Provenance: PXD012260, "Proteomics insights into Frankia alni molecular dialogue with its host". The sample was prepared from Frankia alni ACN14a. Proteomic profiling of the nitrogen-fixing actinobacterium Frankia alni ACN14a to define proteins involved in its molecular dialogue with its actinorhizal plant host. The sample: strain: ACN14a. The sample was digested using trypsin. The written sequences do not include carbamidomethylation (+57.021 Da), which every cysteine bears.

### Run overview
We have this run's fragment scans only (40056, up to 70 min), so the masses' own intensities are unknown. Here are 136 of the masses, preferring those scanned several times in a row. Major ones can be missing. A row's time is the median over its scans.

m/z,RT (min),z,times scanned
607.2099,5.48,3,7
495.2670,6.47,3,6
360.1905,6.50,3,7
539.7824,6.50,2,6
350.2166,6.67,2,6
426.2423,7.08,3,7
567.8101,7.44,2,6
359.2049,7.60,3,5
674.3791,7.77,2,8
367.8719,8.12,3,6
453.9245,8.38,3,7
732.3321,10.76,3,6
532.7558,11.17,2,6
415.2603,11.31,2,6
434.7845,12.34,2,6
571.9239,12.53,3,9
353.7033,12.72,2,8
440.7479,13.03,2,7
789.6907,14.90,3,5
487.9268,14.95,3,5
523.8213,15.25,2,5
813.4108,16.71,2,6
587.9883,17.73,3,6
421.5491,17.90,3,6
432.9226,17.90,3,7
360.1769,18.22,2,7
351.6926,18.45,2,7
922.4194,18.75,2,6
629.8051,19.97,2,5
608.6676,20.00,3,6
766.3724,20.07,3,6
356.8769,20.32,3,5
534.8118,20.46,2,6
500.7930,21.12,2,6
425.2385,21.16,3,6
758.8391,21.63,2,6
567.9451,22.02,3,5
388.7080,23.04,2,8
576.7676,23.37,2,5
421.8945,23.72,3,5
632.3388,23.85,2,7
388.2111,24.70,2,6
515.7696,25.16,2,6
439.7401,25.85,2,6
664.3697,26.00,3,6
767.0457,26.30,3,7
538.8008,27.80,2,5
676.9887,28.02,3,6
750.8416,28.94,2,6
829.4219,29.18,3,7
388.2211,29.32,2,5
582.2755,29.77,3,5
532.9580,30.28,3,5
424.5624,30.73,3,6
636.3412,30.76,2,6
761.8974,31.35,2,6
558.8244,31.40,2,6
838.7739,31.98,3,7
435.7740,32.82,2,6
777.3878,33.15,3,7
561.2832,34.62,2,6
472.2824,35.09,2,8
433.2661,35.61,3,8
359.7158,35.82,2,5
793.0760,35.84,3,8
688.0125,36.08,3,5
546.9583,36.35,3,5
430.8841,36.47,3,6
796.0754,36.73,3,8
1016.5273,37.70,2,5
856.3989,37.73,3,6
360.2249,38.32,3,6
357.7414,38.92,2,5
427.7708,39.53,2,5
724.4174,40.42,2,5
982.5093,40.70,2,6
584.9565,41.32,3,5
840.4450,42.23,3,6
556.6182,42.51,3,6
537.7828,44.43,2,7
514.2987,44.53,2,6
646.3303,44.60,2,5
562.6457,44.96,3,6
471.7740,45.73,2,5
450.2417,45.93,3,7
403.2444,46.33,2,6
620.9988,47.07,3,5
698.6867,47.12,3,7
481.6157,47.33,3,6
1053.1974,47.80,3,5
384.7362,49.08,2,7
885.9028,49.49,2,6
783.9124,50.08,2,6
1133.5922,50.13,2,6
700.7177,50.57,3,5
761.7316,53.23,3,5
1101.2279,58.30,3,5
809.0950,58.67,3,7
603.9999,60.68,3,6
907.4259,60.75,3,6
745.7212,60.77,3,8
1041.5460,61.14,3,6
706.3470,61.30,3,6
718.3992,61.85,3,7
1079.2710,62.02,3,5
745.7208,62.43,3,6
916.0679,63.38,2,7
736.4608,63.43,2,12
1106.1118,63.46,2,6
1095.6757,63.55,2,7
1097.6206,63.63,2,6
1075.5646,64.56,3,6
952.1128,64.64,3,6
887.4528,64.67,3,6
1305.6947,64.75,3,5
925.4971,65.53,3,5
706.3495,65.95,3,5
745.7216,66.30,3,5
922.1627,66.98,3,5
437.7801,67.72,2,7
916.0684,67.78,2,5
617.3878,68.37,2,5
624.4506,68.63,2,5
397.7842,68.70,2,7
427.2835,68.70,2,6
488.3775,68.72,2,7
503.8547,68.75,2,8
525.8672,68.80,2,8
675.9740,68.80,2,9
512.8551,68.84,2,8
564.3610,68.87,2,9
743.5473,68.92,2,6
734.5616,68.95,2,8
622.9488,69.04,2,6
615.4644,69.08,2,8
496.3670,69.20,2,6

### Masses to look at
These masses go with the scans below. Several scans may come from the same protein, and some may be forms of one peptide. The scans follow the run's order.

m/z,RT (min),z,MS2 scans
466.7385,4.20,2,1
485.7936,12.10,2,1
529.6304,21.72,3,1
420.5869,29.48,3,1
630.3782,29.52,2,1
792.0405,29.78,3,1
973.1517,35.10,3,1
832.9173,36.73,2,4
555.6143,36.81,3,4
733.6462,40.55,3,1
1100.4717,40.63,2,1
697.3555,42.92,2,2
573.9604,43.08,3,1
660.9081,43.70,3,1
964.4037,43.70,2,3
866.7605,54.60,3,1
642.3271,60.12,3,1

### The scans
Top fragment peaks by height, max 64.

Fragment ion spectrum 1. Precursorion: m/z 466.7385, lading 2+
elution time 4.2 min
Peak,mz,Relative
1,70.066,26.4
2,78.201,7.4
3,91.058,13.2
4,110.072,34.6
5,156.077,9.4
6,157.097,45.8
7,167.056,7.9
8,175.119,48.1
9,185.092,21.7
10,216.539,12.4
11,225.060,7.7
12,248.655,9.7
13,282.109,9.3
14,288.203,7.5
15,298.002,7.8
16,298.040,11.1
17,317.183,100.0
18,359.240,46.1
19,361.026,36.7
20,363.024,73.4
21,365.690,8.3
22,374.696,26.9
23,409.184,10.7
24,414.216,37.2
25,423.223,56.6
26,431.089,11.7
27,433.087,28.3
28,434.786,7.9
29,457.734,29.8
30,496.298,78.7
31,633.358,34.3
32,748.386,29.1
Best hit: SPDHHALR (0.99)
Matched peaks: {"y5^2": 317.183, "y4": 496.298, "y7^2": 423.223, "y1": 175.119, "y3": 359.240, "a2": 157.097, "y7-H2O^2": 414.216, "H immonium": 110.072, "y5": 633.358, "precursor-H2O^2": 457.734, "y6": 748.386, "y6^2": 374.696, "P immonium": 70.066, "b2": 185.092, "y4^2": 248.655, "b3-H2O": 282.109, "y6-H2O^2": 365.690, "y2": 288.203}

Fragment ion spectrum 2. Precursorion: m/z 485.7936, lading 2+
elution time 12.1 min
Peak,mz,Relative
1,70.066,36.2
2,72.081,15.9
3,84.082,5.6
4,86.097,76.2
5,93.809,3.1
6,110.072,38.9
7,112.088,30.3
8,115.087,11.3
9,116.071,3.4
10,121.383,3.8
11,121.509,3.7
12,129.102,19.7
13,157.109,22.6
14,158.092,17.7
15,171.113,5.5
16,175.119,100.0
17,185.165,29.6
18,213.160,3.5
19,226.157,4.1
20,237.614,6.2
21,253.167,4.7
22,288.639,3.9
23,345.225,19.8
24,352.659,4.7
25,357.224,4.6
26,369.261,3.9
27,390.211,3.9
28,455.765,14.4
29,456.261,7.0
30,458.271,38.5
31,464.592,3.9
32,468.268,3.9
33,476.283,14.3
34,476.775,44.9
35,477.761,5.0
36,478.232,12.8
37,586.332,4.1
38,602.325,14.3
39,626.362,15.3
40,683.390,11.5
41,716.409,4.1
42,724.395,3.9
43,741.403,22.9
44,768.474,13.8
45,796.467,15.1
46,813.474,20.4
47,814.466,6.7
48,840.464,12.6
Best hit: RADLGIGLR (0.65) or IVRQEGLR (0.10) or REAVGAVLR (0.10)
More than one peptide fits the precursor and some of the fragments.
Matched peaks (first sequence): {"y1": 175.119, "L/I immonium": 86.097, "R-NH3 immonium": 112.088, "y1-H2O": 157.109, "y3": 345.225, "y1-NH3": 158.092, "b6": 626.362, "b8": 796.467, "a8": 768.474, "b7": 683.390, "b4": 456.261}

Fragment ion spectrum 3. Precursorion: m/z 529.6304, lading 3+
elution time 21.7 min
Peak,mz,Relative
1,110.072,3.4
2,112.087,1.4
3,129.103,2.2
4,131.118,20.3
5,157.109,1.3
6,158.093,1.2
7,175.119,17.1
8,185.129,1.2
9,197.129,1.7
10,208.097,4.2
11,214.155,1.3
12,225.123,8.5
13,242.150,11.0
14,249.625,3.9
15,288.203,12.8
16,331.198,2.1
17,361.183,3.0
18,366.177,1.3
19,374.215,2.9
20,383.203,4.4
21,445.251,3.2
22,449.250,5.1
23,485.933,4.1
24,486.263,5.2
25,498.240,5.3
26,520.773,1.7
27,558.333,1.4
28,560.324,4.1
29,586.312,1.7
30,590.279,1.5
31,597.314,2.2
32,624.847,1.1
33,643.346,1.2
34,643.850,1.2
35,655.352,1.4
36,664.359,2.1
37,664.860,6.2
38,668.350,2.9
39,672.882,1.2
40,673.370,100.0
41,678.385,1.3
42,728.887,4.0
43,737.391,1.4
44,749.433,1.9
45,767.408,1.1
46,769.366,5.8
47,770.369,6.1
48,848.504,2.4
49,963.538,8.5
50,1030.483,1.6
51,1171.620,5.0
Best hit: LQPERPVVAVHADR (0.99)
Matched peaks: {"y12^2": 673.370, "y1": 175.119, "b2": 242.150, "b2-NH3": 225.123, "y9": 963.538, "y12-NH3^2": 664.860, "y4": 498.240, "y12^3": 449.250, "PER internal": 383.203, "y10^2": 560.324, "y13-NH3^2": 728.887, "y4^2": 249.625, "H immonium": 110.072, "y3": 361.183, "y6": 668.350, "y5": 597.314, "y12-H2O^2": 664.359, "PV internal": 197.129, "R-NH3 immonium": 112.087, "a2": 214.155, "y1-H2O": 157.109, "y1-NH3": 158.093, "y11^2": 624.847}
Apparently also in the isolation window: RVAVCGGSGGELAGAAR/3 at m/z 529.94, with y4 374.215, y5 445.251, y6 558.333, b5 586.312

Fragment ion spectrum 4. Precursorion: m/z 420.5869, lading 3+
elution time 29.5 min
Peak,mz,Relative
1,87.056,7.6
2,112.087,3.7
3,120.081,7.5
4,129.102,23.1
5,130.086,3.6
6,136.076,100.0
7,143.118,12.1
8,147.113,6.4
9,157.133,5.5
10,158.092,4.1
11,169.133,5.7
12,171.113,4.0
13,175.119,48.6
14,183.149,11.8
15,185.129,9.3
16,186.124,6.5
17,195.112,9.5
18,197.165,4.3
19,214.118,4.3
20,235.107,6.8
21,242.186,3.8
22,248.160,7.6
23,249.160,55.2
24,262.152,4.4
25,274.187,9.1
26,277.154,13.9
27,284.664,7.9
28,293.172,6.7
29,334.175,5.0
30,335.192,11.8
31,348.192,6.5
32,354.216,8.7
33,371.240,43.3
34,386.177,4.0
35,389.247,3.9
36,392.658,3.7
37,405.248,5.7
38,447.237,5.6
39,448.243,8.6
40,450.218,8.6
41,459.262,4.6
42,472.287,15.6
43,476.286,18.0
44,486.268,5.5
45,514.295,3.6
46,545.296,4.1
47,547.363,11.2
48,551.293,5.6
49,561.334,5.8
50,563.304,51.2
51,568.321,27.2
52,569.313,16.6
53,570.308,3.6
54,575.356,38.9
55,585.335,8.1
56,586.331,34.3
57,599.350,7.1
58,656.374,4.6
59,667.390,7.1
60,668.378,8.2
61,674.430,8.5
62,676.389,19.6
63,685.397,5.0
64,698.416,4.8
Best hit: KLYAVVNTPVR (0.99)
Matched peaks: {"Y immonium": 136.076, "y1": 175.119, "y3": 371.240, "b5": 575.356, "y5": 586.331, "y5-H2O": 568.321, "b4": 476.286, "y4": 472.287, "AV-CO internal": 143.118, "a5": 547.363, "y2": 274.187, "y3-NH3": 354.216, "b6": 674.430, "y6-NH3": 668.378, "y5-H2O^2": 284.664, "N immonium": 87.056, "y6-H2O": 667.390, "YA internal": 235.107, "y3^2": 186.124, "LYA internal": 348.192, "b3": 405.248, "y6": 685.397, "YAV internal": 334.175, "b4-NH3": 459.262, "VN internal": 214.118, "y1-NH3": 158.092, "AV internal": 171.113, "b2": 242.186, "R-NH3 immonium": 112.087}
Apparently also in the isolation window: YLLDSTK/2 at m/z 420.23, with y1 147.113, y2 248.160, b2 277.154, y3 335.192, y4 450.218, y5 563.304, y6 676.389

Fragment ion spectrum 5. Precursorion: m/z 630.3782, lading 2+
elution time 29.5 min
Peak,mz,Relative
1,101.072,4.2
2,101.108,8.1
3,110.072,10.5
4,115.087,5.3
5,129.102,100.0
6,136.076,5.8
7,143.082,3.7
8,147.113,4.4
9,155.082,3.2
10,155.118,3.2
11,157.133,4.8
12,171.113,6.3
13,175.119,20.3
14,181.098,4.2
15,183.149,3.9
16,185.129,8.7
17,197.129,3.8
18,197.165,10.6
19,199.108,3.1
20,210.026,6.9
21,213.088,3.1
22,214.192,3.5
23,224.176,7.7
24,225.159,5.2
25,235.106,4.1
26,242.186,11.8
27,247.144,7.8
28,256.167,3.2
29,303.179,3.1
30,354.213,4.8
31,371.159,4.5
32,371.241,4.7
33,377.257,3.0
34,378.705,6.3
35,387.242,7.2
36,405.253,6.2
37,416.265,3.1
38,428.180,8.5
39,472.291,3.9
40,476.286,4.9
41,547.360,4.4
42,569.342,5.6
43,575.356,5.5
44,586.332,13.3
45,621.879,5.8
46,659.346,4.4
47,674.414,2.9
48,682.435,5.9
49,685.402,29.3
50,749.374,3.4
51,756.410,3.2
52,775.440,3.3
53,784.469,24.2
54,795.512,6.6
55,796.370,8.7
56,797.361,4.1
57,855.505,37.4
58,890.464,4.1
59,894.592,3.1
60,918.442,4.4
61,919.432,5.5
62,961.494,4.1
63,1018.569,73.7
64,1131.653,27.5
Same neutral mass as scan 4, in a different charge state and at about the same time. Shared peaks include scan 4's b3, b4, b5, y1, y3, y4, y5 and y6.
Best hit: KLYAVVNTPVR (0.99)
Matched peaks: {"y9": 1018.569, "y8": 855.505, "y6": 685.402, "y10": 1131.653, "y7": 784.469, "y1": 175.119, "y5": 586.332, "b2": 242.186, "a1": 101.108, "b2-H2O": 224.176, "b3-H2O": 387.242, "AV internal": 171.113, "b3": 405.253, "Y immonium": 136.076, "b5": 575.356, "b2-NH3": 225.159, "b4": 476.286, "y3-NH3": 354.213, "y3": 371.241, "a5": 547.360, "TP-H2O internal": 181.098, "YA internal": 235.106, "y4": 472.291, "PV internal": 197.129, "a2": 214.192, "TP internal": 199.108, "a3": 377.257}

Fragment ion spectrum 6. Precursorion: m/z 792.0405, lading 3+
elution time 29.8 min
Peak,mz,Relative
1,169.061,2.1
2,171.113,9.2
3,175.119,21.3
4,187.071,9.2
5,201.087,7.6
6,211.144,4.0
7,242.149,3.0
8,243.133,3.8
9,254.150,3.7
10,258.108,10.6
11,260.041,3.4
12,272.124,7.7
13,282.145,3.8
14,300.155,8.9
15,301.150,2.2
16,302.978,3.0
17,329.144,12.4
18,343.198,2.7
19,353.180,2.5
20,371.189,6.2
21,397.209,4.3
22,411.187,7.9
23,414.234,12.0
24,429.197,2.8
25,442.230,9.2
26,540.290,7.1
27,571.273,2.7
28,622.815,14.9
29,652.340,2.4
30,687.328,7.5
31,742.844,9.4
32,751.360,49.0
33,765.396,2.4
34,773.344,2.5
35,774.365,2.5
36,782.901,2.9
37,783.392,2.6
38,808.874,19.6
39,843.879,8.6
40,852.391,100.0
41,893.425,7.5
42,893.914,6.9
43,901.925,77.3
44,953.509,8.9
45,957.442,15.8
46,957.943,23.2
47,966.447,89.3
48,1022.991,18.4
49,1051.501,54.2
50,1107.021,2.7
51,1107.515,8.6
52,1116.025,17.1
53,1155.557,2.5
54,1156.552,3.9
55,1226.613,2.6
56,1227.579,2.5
Best hit: unknown
Part of the spectrum fits: AAEGLEVSDQEAANYREHVER/3 at m/z 791.71, with y1 175.119, b3 272.124, b4 329.144, b5 442.230, y4 540.290, b6 571.273

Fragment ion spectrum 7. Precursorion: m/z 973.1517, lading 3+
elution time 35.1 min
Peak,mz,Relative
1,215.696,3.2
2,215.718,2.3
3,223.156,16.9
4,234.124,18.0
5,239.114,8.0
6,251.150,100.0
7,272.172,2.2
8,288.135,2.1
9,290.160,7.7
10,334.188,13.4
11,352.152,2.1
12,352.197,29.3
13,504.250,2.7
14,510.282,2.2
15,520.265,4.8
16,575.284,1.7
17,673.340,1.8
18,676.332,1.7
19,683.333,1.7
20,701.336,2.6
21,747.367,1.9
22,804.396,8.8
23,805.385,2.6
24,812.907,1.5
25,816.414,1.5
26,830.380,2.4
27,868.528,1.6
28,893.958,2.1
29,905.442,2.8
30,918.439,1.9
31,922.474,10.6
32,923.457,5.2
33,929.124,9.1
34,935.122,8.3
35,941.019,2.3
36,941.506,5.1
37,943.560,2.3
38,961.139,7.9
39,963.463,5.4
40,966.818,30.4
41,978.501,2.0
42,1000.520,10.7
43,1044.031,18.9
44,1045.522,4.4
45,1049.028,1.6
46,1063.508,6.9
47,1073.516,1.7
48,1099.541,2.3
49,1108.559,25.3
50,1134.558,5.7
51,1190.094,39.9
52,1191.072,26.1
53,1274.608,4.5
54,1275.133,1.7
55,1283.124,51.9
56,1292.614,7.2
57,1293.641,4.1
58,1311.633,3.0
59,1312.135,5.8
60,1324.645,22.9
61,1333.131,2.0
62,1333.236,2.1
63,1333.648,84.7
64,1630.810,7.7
Best hit: LHTWYESGVGRPAGIGTATGTGATAGAGGSR at M+1 (0.99)
Matched peaks: {"b2": 251.150, "y29^2": 1333.648, "y28^2": 1283.124, "y27^2": 1190.094, "precursor-H2O^3": 966.818, "b3": 352.197, "y26^2": 1108.559, "y29-H2O^2": 1324.645, "y25^2": 1044.031, "a2": 223.156, "b3-H2O": 334.188, "y24^2": 1000.520, "y22^2": 922.474, "y10": 804.396, "y30^3": 935.122, "HT internal": 239.114, "y20": 1630.810, "y16": 1292.614, "y13": 1063.508, "y14": 1134.558, "b4-H2O": 520.265, "y16-H2O": 1274.608, "y11": 905.442, "y6": 504.250, "b5": 701.336, "b6": 830.380, "y26-H2O^2": 1099.541, "TW internal": 288.135, "y21^2": 893.958, "y9": 747.367, "a5": 673.340, "b9": 1073.516, "b5-H2O": 683.333, "y8": 676.332, "y7": 575.284, "b15^2": 812.907}

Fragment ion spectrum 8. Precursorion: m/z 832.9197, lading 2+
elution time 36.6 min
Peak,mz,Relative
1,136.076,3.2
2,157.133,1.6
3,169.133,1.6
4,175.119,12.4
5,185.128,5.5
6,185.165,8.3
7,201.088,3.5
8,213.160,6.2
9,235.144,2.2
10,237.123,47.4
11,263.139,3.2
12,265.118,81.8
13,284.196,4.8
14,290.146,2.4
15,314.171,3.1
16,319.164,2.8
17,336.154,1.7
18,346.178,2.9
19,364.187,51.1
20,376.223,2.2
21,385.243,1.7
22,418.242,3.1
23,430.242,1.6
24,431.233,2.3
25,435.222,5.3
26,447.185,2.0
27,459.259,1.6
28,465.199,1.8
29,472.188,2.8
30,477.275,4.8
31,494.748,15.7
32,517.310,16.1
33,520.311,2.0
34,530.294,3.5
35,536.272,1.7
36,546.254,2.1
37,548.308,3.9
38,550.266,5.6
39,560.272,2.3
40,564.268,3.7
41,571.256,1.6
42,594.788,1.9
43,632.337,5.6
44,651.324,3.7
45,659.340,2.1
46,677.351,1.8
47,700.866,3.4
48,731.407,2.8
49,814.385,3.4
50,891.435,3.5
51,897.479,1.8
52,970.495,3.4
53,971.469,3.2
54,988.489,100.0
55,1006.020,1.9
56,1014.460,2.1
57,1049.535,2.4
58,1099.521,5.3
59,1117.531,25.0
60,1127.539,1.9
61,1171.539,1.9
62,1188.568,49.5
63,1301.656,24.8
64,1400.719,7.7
Best hit: TYVIAEPCVDVKDR (0.99)
Matched peaks: {"y8": 988.489, "b2": 265.118, "b3": 364.187, "y10": 1188.568, "a2": 237.123, "y9": 1117.531, "y11": 1301.656, "y4": 517.310, "y8^2": 494.748, "y1": 175.119, "VI-CO internal": 185.165, "y12": 1400.719, "VI internal": 213.160, "y9-H2O^2": 550.266, "y5": 632.337, "IA internal": 185.128, "y9-H2O": 1099.521, "b4": 477.275, "VIA internal": 284.196, "b5": 548.308, "y11^2": 651.324, "y7": 891.435, "b5-H2O": 530.294, "AE internal": 201.088, "y12^2": 700.866, "YV internal": 263.139, "y8-NH3": 971.469, "Y immonium": 136.076, "y3": 418.242, "IAE internal": 314.171, "b3-H2O": 346.178, "y6": 731.407, "PCVD internal": 472.188, "y2": 290.146, "YV-CO internal": 235.144, "YVI internal": 376.223, "b6-H2O": 659.340, "a5": 520.311, "y10^2": 594.788, "y10-NH3": 1171.539, "b6": 677.351, "IA-CO internal": 157.133, "PCVDV internal": 571.256, "b4-H2O": 459.259}

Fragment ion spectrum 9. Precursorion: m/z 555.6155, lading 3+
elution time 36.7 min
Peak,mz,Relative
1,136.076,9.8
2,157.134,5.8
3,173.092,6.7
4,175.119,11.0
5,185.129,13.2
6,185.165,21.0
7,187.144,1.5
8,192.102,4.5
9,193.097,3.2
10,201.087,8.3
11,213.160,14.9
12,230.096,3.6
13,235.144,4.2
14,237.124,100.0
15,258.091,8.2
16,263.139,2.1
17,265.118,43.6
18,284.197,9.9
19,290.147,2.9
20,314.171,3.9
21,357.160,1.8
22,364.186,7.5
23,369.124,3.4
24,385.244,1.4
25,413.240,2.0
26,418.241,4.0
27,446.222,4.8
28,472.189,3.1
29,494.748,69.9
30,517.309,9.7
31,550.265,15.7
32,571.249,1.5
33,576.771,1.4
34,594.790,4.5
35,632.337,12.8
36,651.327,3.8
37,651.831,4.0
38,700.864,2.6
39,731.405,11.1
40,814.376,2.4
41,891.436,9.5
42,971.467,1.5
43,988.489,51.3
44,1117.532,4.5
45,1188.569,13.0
Same neutral mass as scan 8, in a different charge state and at about the same time. The peaks in common include scan 8's y7, y8, y8^2, y9, y10, y10^2, y11^2 and y12^2.
Best hit: TYVIAEPCVDVKDR (0.99)
Matched peaks: {"a2": 237.124, "y8^2": 494.748, "y8": 988.489, "b2": 265.118, "VI-CO internal": 185.165, "y9-H2O^2": 550.265, "VI internal": 213.160, "IA internal": 185.129, "y10": 1188.569, "y5": 632.337, "y6": 731.405, "y1": 175.119, "VIA internal": 284.197, "Y immonium": 136.076, "y4": 517.309, "y7": 891.436, "AE internal": 201.087, "PC internal": 258.091, "b3": 364.186, "AE-CO internal": 173.092, "IA-CO internal": 157.134, "y7^2": 446.222, "y9": 1117.532, "y10^2": 594.790, "YV-CO internal": 235.144, "y3": 418.241, "y11^2 13C": 651.831, "IAE internal": 314.171, "y11^2": 651.327, "PC-CO internal": 230.096, "PCVD internal": 472.189, "y2": 290.147, "y12^2": 700.864, "YV internal": 263.139, "VIAE internal": 413.240, "PCV internal": 357.160, "y8-NH3": 971.467}

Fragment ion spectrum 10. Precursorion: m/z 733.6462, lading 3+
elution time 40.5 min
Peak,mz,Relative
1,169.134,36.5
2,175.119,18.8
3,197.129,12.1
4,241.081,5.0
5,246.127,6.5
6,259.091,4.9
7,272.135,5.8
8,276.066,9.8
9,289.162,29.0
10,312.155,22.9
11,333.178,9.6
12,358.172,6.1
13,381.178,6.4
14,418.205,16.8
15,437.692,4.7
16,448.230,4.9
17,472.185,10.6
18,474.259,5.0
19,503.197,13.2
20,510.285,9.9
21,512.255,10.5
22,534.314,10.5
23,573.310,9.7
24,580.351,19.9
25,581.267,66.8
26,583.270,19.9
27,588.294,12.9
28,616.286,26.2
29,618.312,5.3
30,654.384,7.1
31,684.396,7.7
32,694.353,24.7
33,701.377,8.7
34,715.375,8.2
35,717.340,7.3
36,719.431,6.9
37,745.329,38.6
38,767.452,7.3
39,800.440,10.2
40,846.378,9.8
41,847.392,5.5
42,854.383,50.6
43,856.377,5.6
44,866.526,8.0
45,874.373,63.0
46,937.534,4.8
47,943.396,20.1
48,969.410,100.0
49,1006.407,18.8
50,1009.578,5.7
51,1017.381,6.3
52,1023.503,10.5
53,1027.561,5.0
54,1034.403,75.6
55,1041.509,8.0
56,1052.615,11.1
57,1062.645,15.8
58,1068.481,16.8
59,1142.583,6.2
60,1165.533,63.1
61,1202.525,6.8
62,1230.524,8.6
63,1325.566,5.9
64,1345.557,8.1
Best hit: DRACIEECPVDCIYEGGR (0.99)
Matched peaks: {"y8": 969.410, "b8": 1034.403, "y5": 581.267, "y10": 1165.533, "b7": 874.373, "y7": 854.383, "b6": 745.329, "PV-CO internal": 169.134, "y3": 289.162, "b5": 616.286, "y6": 694.353, "PVD internal": 312.155, "y10^2": 583.270, "a8": 1006.407, "y1": 175.119, "y9": 1068.481, "y4": 418.205, "a5": 588.294, "PV internal": 197.129, "CPVD internal": 472.185, "DC internal": 276.066, "a7": 846.378, "b10": 1230.524, "b11": 1345.557, "a6": 717.340, "a10": 1202.525, "b8-NH3": 1017.381, "y11": 1325.566, "b2": 272.135, "EE-H2O internal": 241.081, "EE internal": 259.091, "b7^2": 437.692}

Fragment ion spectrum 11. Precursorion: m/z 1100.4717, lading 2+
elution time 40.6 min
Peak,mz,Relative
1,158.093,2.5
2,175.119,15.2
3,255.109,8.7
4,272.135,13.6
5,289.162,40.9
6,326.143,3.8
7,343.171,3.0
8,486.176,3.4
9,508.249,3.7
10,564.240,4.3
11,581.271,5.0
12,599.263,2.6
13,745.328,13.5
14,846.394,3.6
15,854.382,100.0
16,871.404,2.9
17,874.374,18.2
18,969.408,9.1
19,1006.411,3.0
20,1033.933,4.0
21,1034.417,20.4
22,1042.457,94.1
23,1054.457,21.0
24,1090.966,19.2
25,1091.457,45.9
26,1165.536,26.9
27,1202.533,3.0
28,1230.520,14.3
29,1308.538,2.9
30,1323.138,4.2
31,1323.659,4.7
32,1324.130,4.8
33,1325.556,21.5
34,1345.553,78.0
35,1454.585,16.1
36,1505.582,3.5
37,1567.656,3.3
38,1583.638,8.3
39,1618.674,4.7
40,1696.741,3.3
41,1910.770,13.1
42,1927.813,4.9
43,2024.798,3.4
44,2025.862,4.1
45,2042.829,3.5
Best hit: DRACIEECPVDCIYEGGR at M+1 (0.99)
Matched peaks: {"y7": 854.382, "y17^2": 1042.457, "b11": 1345.553, "precursor-NH3^2": 1091.457, "y3": 289.162, "y10": 1165.536, "y11": 1325.556, "b8": 1034.417, "precursor-H2O^2": 1090.966, "b7": 874.374, "y12": 1454.585, "y1": 175.119, "b10": 1230.520, "b2": 272.135, "b6": 745.328, "b15": 1910.770, "y8": 969.408, "b2-NH3": 255.109, "y13": 1583.638, "y5": 581.271, "y16": 1927.813, "b13": 1618.674, "y5-NH3": 564.240, "y17-NH3^2": 1033.933, "b3-NH3": 326.143, "b12": 1505.582, "b17": 2024.798, "b4-NH3": 486.176, "y14": 1696.741, "b3": 343.171, "a8": 1006.411, "a10": 1202.533, "y11-NH3": 1308.538, "b5-NH3": 599.263, "y1-NH3": 158.093}

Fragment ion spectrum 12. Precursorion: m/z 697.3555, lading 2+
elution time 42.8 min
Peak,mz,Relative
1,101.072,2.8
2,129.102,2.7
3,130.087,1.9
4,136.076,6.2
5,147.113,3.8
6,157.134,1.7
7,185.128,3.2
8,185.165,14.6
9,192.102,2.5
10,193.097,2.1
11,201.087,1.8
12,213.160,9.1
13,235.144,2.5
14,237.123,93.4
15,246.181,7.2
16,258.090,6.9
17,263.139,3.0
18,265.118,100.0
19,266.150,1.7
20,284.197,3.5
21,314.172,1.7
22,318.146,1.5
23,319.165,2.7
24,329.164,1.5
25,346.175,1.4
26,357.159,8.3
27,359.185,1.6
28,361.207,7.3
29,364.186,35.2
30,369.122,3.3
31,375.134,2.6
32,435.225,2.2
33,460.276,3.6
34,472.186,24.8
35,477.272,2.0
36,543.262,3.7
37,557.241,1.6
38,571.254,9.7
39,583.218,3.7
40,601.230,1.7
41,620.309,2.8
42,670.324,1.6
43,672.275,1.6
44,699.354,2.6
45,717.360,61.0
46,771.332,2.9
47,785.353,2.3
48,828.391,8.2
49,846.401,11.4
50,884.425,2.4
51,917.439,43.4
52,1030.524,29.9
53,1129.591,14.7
Relative to scan 9, this peptide measures about 271.13 Da lighter. The peaks in common include that scan's b2 and b3. Shifted by that mass: that scan's y3 to 147.113 (y1 here), y4 to 246.181 (y2 here), y5 to 361.207 (y3 here), y6 to 460.276 (y4 here), y7 to 620.309 (y5 here).
Best hit: TYVIAEPCVDVK (0.99)
Matched peaks: {"b2": 265.118, "a2": 237.123, "y6": 717.360, "y8": 917.439, "b3": 364.186, "y9": 1030.524, "PCVD internal": 472.186, "y10": 1129.591, "VI-CO internal": 185.165, "y7": 846.401, "PCVDV internal": 571.254, "VI internal": 213.160, "PCV internal": 357.159, "y7-H2O": 828.391, "y3": 361.207, "y2": 246.181, "PC internal": 258.090, "Y immonium": 136.076, "y1": 147.113, "y4": 460.276, "VIA internal": 284.197, "IA internal": 185.128, "YV internal": 263.139, "y5": 620.309, "y1-H2O": 129.102, "CVD internal": 375.134, "y6-H2O": 699.354, "YV-CO internal": 235.144, "b4": 477.272, "y1-NH3": 130.087, "AE internal": 201.087, "IAE internal": 314.172, "IA-CO internal": 157.134, "y6^2": 359.185, "b3-H2O": 346.175}

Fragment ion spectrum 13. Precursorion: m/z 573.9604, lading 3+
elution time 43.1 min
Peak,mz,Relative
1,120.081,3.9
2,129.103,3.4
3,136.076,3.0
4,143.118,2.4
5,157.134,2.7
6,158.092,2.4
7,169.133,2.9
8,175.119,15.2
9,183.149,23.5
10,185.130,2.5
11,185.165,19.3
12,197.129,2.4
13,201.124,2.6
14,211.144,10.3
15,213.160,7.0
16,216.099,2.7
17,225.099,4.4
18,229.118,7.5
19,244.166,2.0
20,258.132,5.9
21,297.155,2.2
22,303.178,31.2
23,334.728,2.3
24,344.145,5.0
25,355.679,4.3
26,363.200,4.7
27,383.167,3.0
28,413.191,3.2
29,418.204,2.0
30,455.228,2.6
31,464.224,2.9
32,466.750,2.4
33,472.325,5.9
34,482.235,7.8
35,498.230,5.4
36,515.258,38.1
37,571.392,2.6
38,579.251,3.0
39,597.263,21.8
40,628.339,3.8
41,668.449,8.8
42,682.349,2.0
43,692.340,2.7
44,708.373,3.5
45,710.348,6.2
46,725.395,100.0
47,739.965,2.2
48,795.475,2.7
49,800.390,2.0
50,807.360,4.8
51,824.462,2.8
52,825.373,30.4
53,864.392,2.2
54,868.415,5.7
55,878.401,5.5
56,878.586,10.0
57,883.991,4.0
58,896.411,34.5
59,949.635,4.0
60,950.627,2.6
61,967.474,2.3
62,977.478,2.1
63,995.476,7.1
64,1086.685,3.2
Best hit: HSGTVDLDAVPLPDGAR (0.99)
Matched peaks: {"y7": 725.395, "y5": 515.258, "b9": 896.411, "y3": 303.178, "b8": 825.373, "PL-CO internal": 183.149, "b6": 597.263, "y1": 175.119, "PL internal": 211.144, "b5": 482.235, "DL internal": 229.118, "b10": 995.476, "b7": 710.348, "y5^2": 258.132, "a9": 868.415, "b9-H2O": 878.401, "y5-NH3": 498.230, "DLD internal": 344.145, "b8-H2O": 807.360, "y7^2": 363.200, "b2": 225.099, "b7^2": 355.679, "y6": 628.339, "y7-NH3": 708.373, "b8^2": 413.191, "b4": 383.167, "b6-H2O": 579.251, "VP-CO internal": 169.133, "b5-H2O": 464.224, "y8": 824.462, "b7-H2O": 692.340, "TV internal": 201.124, "y1-NH3": 158.092, "VP internal": 197.129, "b10-H2O": 977.478, "a7": 682.349, "y4": 418.204}

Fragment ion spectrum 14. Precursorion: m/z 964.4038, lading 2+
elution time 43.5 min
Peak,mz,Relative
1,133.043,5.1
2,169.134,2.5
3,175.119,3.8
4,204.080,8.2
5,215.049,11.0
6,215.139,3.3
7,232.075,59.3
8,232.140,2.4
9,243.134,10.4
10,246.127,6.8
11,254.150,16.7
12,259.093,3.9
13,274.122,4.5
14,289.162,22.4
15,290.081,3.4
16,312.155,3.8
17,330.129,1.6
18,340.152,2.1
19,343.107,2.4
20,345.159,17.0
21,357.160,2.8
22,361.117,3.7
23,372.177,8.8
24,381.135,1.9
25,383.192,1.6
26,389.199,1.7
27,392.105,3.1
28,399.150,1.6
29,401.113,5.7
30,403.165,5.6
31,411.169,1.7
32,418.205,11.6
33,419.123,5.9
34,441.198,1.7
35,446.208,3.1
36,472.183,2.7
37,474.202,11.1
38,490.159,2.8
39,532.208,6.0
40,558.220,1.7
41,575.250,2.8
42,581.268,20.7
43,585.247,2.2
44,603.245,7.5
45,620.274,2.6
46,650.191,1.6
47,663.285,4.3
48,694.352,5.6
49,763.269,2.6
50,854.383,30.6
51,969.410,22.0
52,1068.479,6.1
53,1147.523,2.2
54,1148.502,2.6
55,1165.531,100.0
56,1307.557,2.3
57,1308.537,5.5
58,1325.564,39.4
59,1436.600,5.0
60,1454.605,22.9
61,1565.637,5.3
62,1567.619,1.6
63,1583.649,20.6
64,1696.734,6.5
Compared with scan 10, the neutral mass is about 271.12 Da lighter. The peaks in common include scan 10's y4, y5, y6, y7, y8, y9, y10 and y11. Moved by the same mass: that scan's b5 to 345.159 (b3 here), b6 to 474.202 (b4 here), b7 to 603.245 (b5 here), b8 to 763.269 (b6 here).
Best hit: ACIEECPVDCIYEGGR (0.99)
Matched peaks: {"y10": 1165.531, "b2": 232.075, "y11": 1325.564, "y7": 854.383, "y12": 1454.605, "y3": 289.162, "y8": 969.410, "y5": 581.268, "y13": 1583.649, "b3": 345.159, "y4": 418.205, "b4": 474.202, "IE internal": 243.134, "IEE internal": 372.177, "a2": 204.080, "b5": 603.245, "CI-CO internal": 246.127, "y14": 1696.734, "y9": 1068.479, "CIEE internal": 532.208, "EEC internal": 419.123, "EEC-H2O internal": 401.113, "CIE internal": 403.165, "y6": 694.352, "y11-NH3": 1308.537, "y13-H2O": 1565.637, "C(cam) immonium": 133.043, "y12-H2O": 1436.600, "CI internal": 274.122, "y11^2": 663.285, "EE internal": 259.093, "PVD internal": 312.155, "y1": 175.119, "EC internal": 290.081, "IE-CO internal": 215.139, "a4": 446.208, "CPV internal": 357.160, "a5": 575.250, "CPVD internal": 472.183, "y10-NH3": 1148.502, "b6": 763.269, "y2": 232.140, "y11-H2O": 1307.557, "y10-H2O": 1147.523}

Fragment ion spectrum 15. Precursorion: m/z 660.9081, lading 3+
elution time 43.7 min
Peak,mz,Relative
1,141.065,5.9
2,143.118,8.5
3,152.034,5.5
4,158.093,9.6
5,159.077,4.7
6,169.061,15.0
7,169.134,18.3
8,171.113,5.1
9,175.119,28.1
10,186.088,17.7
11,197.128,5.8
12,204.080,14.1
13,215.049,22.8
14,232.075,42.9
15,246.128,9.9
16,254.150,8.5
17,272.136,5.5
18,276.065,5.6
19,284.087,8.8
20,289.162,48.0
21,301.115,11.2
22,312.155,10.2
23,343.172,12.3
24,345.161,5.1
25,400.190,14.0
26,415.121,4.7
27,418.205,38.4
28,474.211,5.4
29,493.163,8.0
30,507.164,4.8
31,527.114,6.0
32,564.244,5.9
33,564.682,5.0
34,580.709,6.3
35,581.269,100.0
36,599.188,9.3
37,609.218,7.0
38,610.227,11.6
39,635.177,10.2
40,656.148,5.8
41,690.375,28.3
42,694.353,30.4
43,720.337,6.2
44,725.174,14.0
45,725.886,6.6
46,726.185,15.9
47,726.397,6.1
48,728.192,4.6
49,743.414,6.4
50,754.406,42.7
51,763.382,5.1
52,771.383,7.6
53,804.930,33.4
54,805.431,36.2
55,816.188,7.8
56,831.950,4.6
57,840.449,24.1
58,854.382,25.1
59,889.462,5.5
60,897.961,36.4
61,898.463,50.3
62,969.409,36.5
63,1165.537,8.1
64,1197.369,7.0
Against scan 14, the neutral mass is about 52.91 Da heavier. The peaks in common include scan 14's y1, y3, y4, y5, y6, y7, y8 and y10. Shifted by that mass: that scan's b6 to 816.188.
Best hit: ACIEECPVDCIYEGGR + an iron(III) ion in place of three protons (+52.911 Da) (site open) (0.90)
Matched peaks: {"y5": 581.269, "y3": 289.162, "b2": 232.075, "y4": 418.205, "y8": 969.409, "y6": 694.353, "y1": 175.119, "y7": 854.382, "PV-CO internal": 169.134, "a2": 204.080, "y4-H2O": 400.190, "PVD internal": 312.155, "y1-NH3": 158.093, "y10": 1165.537, "b6": 816.188, "y5-NH3": 564.244, "PV internal": 197.128, "DC internal": 276.065, "y3-NH3": 272.136, "b3": 345.161}

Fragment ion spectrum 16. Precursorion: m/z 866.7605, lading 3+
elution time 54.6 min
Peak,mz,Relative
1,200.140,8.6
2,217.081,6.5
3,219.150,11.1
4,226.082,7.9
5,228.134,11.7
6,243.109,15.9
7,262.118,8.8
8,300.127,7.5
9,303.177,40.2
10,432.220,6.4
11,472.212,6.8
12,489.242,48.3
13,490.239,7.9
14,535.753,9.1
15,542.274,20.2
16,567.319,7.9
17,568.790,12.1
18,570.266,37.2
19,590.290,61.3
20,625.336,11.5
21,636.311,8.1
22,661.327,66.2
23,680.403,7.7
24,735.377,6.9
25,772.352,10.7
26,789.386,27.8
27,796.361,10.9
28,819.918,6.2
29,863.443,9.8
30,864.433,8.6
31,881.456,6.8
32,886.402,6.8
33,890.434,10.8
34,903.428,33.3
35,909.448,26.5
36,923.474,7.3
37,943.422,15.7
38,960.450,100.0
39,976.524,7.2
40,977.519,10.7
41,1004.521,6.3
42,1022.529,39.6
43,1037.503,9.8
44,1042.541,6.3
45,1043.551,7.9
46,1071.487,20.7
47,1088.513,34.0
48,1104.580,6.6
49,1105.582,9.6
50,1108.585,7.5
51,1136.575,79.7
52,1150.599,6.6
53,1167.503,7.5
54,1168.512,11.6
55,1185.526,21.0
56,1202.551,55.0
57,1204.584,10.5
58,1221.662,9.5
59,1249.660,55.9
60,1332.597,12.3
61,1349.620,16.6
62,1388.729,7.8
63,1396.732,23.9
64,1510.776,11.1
Best hit: VFDAHPELLNLFNQGNQATGEQR (0.99)
Matched peaks: {"y9": 960.450, "b10": 1136.575, "y6": 661.327, "y5": 590.290, "b11": 1249.660, "y11": 1202.551, "y4": 489.242, "y2": 303.177, "b9": 1022.529, "b5": 570.266, "y10": 1088.513, "y8": 903.428, "y7": 789.386, "b8": 909.448, "b12": 1396.732, "y11-NH3": 1185.526, "y10-NH3": 1071.487, "a5": 542.274, "y12": 1349.620, "NQ internal": 243.109, "y9-NH3": 943.422, "y12-NH3": 1332.597, "b10^2": 568.790, "LN internal": 228.134, "b11^2": 625.336, "a2": 219.150, "b13": 1510.776, "b7": 796.361, "y7-NH3": 772.352, "a11": 1221.662, "y10-H2O^2": 535.753, "FN internal": 262.118, "LN-CO internal": 200.140, "PELLNL internal": 680.403, "a10": 1108.585, "y8-NH3": 886.402, "y4-NH3": 472.212, "a8": 881.456, "y3": 432.220, "b9-H2O": 1004.521, "b14^2": 819.918}
Apparently also in the isolation window: SEIFTTAEDSQPSVQIQVFQGER/3 at m/z 866.09, with b2 217.081, y5 636.311, y6 735.377, y7 863.443, y8 976.524, y9 1104.580

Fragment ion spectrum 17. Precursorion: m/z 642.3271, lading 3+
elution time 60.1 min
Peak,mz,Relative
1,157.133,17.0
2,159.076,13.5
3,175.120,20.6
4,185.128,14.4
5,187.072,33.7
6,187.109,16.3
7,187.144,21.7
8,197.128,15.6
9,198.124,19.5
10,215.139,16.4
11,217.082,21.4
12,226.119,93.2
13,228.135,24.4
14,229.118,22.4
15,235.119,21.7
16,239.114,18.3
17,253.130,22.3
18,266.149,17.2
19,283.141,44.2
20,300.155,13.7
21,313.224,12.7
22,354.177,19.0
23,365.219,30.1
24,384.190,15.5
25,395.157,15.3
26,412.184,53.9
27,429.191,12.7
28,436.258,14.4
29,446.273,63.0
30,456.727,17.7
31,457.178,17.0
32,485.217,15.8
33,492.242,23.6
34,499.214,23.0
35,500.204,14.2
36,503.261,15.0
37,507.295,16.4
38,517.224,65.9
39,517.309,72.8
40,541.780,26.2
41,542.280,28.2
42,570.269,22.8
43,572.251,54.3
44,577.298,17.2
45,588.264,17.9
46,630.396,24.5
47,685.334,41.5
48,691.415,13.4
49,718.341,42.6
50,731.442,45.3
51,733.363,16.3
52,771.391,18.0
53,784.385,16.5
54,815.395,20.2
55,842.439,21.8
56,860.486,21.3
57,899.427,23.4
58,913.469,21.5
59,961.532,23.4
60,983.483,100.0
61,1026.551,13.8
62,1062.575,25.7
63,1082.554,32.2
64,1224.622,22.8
Best hit: VGALDFDPPAVAALAPQGES (0.90)
Matched peaks: {"b10": 983.483, "y5": 517.224, "PQGE internal": 412.184, "PQG internal": 283.141, "b7": 718.341, "b11": 1082.554, "PPAV internal": 365.219, "b3": 228.135, "y5-H2O": 499.214, "b13": 1224.622, "y2-H2O": 217.082, "b8": 815.395, "APQG internal": 354.177, "y6": 588.264, "PPA internal": 266.149, "PPAVAA internal": 507.295, "PPAVA internal": 436.258, "y5-NH3": 500.204, "ALD internal": 300.155}

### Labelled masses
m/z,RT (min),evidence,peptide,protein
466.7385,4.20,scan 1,SPDHHALR,hmpA
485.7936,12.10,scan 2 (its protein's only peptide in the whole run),RADLGIGLR (uncertain),"Uncharacterized protein (Q0RT69), if the peptide is right (rests on one peptide)"
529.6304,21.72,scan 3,LQPERPVVAVHADR,hmpA
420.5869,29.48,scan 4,KLYAVVNTPVR,Hypothetical membrane protein (Q0RIV4)
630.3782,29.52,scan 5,KLYAVVNTPVR,Hypothetical membrane protein (Q0RIV4)
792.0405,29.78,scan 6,no label,-
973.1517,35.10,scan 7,LHTWYESGVGRPAGIGTATGTGATAGAGGSR at M+1,hmpA
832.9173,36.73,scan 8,TYVIAEPCVDVKDR,fdx
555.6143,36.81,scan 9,TYVIAEPCVDVKDR,fdx
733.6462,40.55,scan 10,DRACIEECPVDCIYEGGR,fdx
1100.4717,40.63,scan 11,DRACIEECPVDCIYEGGR at M+1,fdx
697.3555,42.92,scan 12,TYVIAEPCVDVK,fdx
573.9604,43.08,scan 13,HSGTVDLDAVPLPDGAR,hmpA
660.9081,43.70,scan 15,ACIEECPVDCIYEGGR with an iron(III) ion in place of three protons (+52.911 Da); the site is not settled,fdx
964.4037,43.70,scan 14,ACIEECPVDCIYEGGR,fdx
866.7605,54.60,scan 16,VFDAHPELLNLFNQGNQATGEQR,hmpA
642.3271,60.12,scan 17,VGALDFDPPAVAALAPQGES,fdx

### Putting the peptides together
- Scans 1, 3, 7, 13 and 16: 5 peptides of nitric oxide dioxygenase (hmpA, Q0RFT4). These scans cover residues 61-83, 320-341, 356-386 and 391-407 of its 449 residues.
- Scans 8, 9, 10, 11, 12, 14, 15 and 17: 5 peptides of Ferredoxin (fdx, Q0RCS5). These scans cover residues 2-31 and 88-107 of its 107 residues.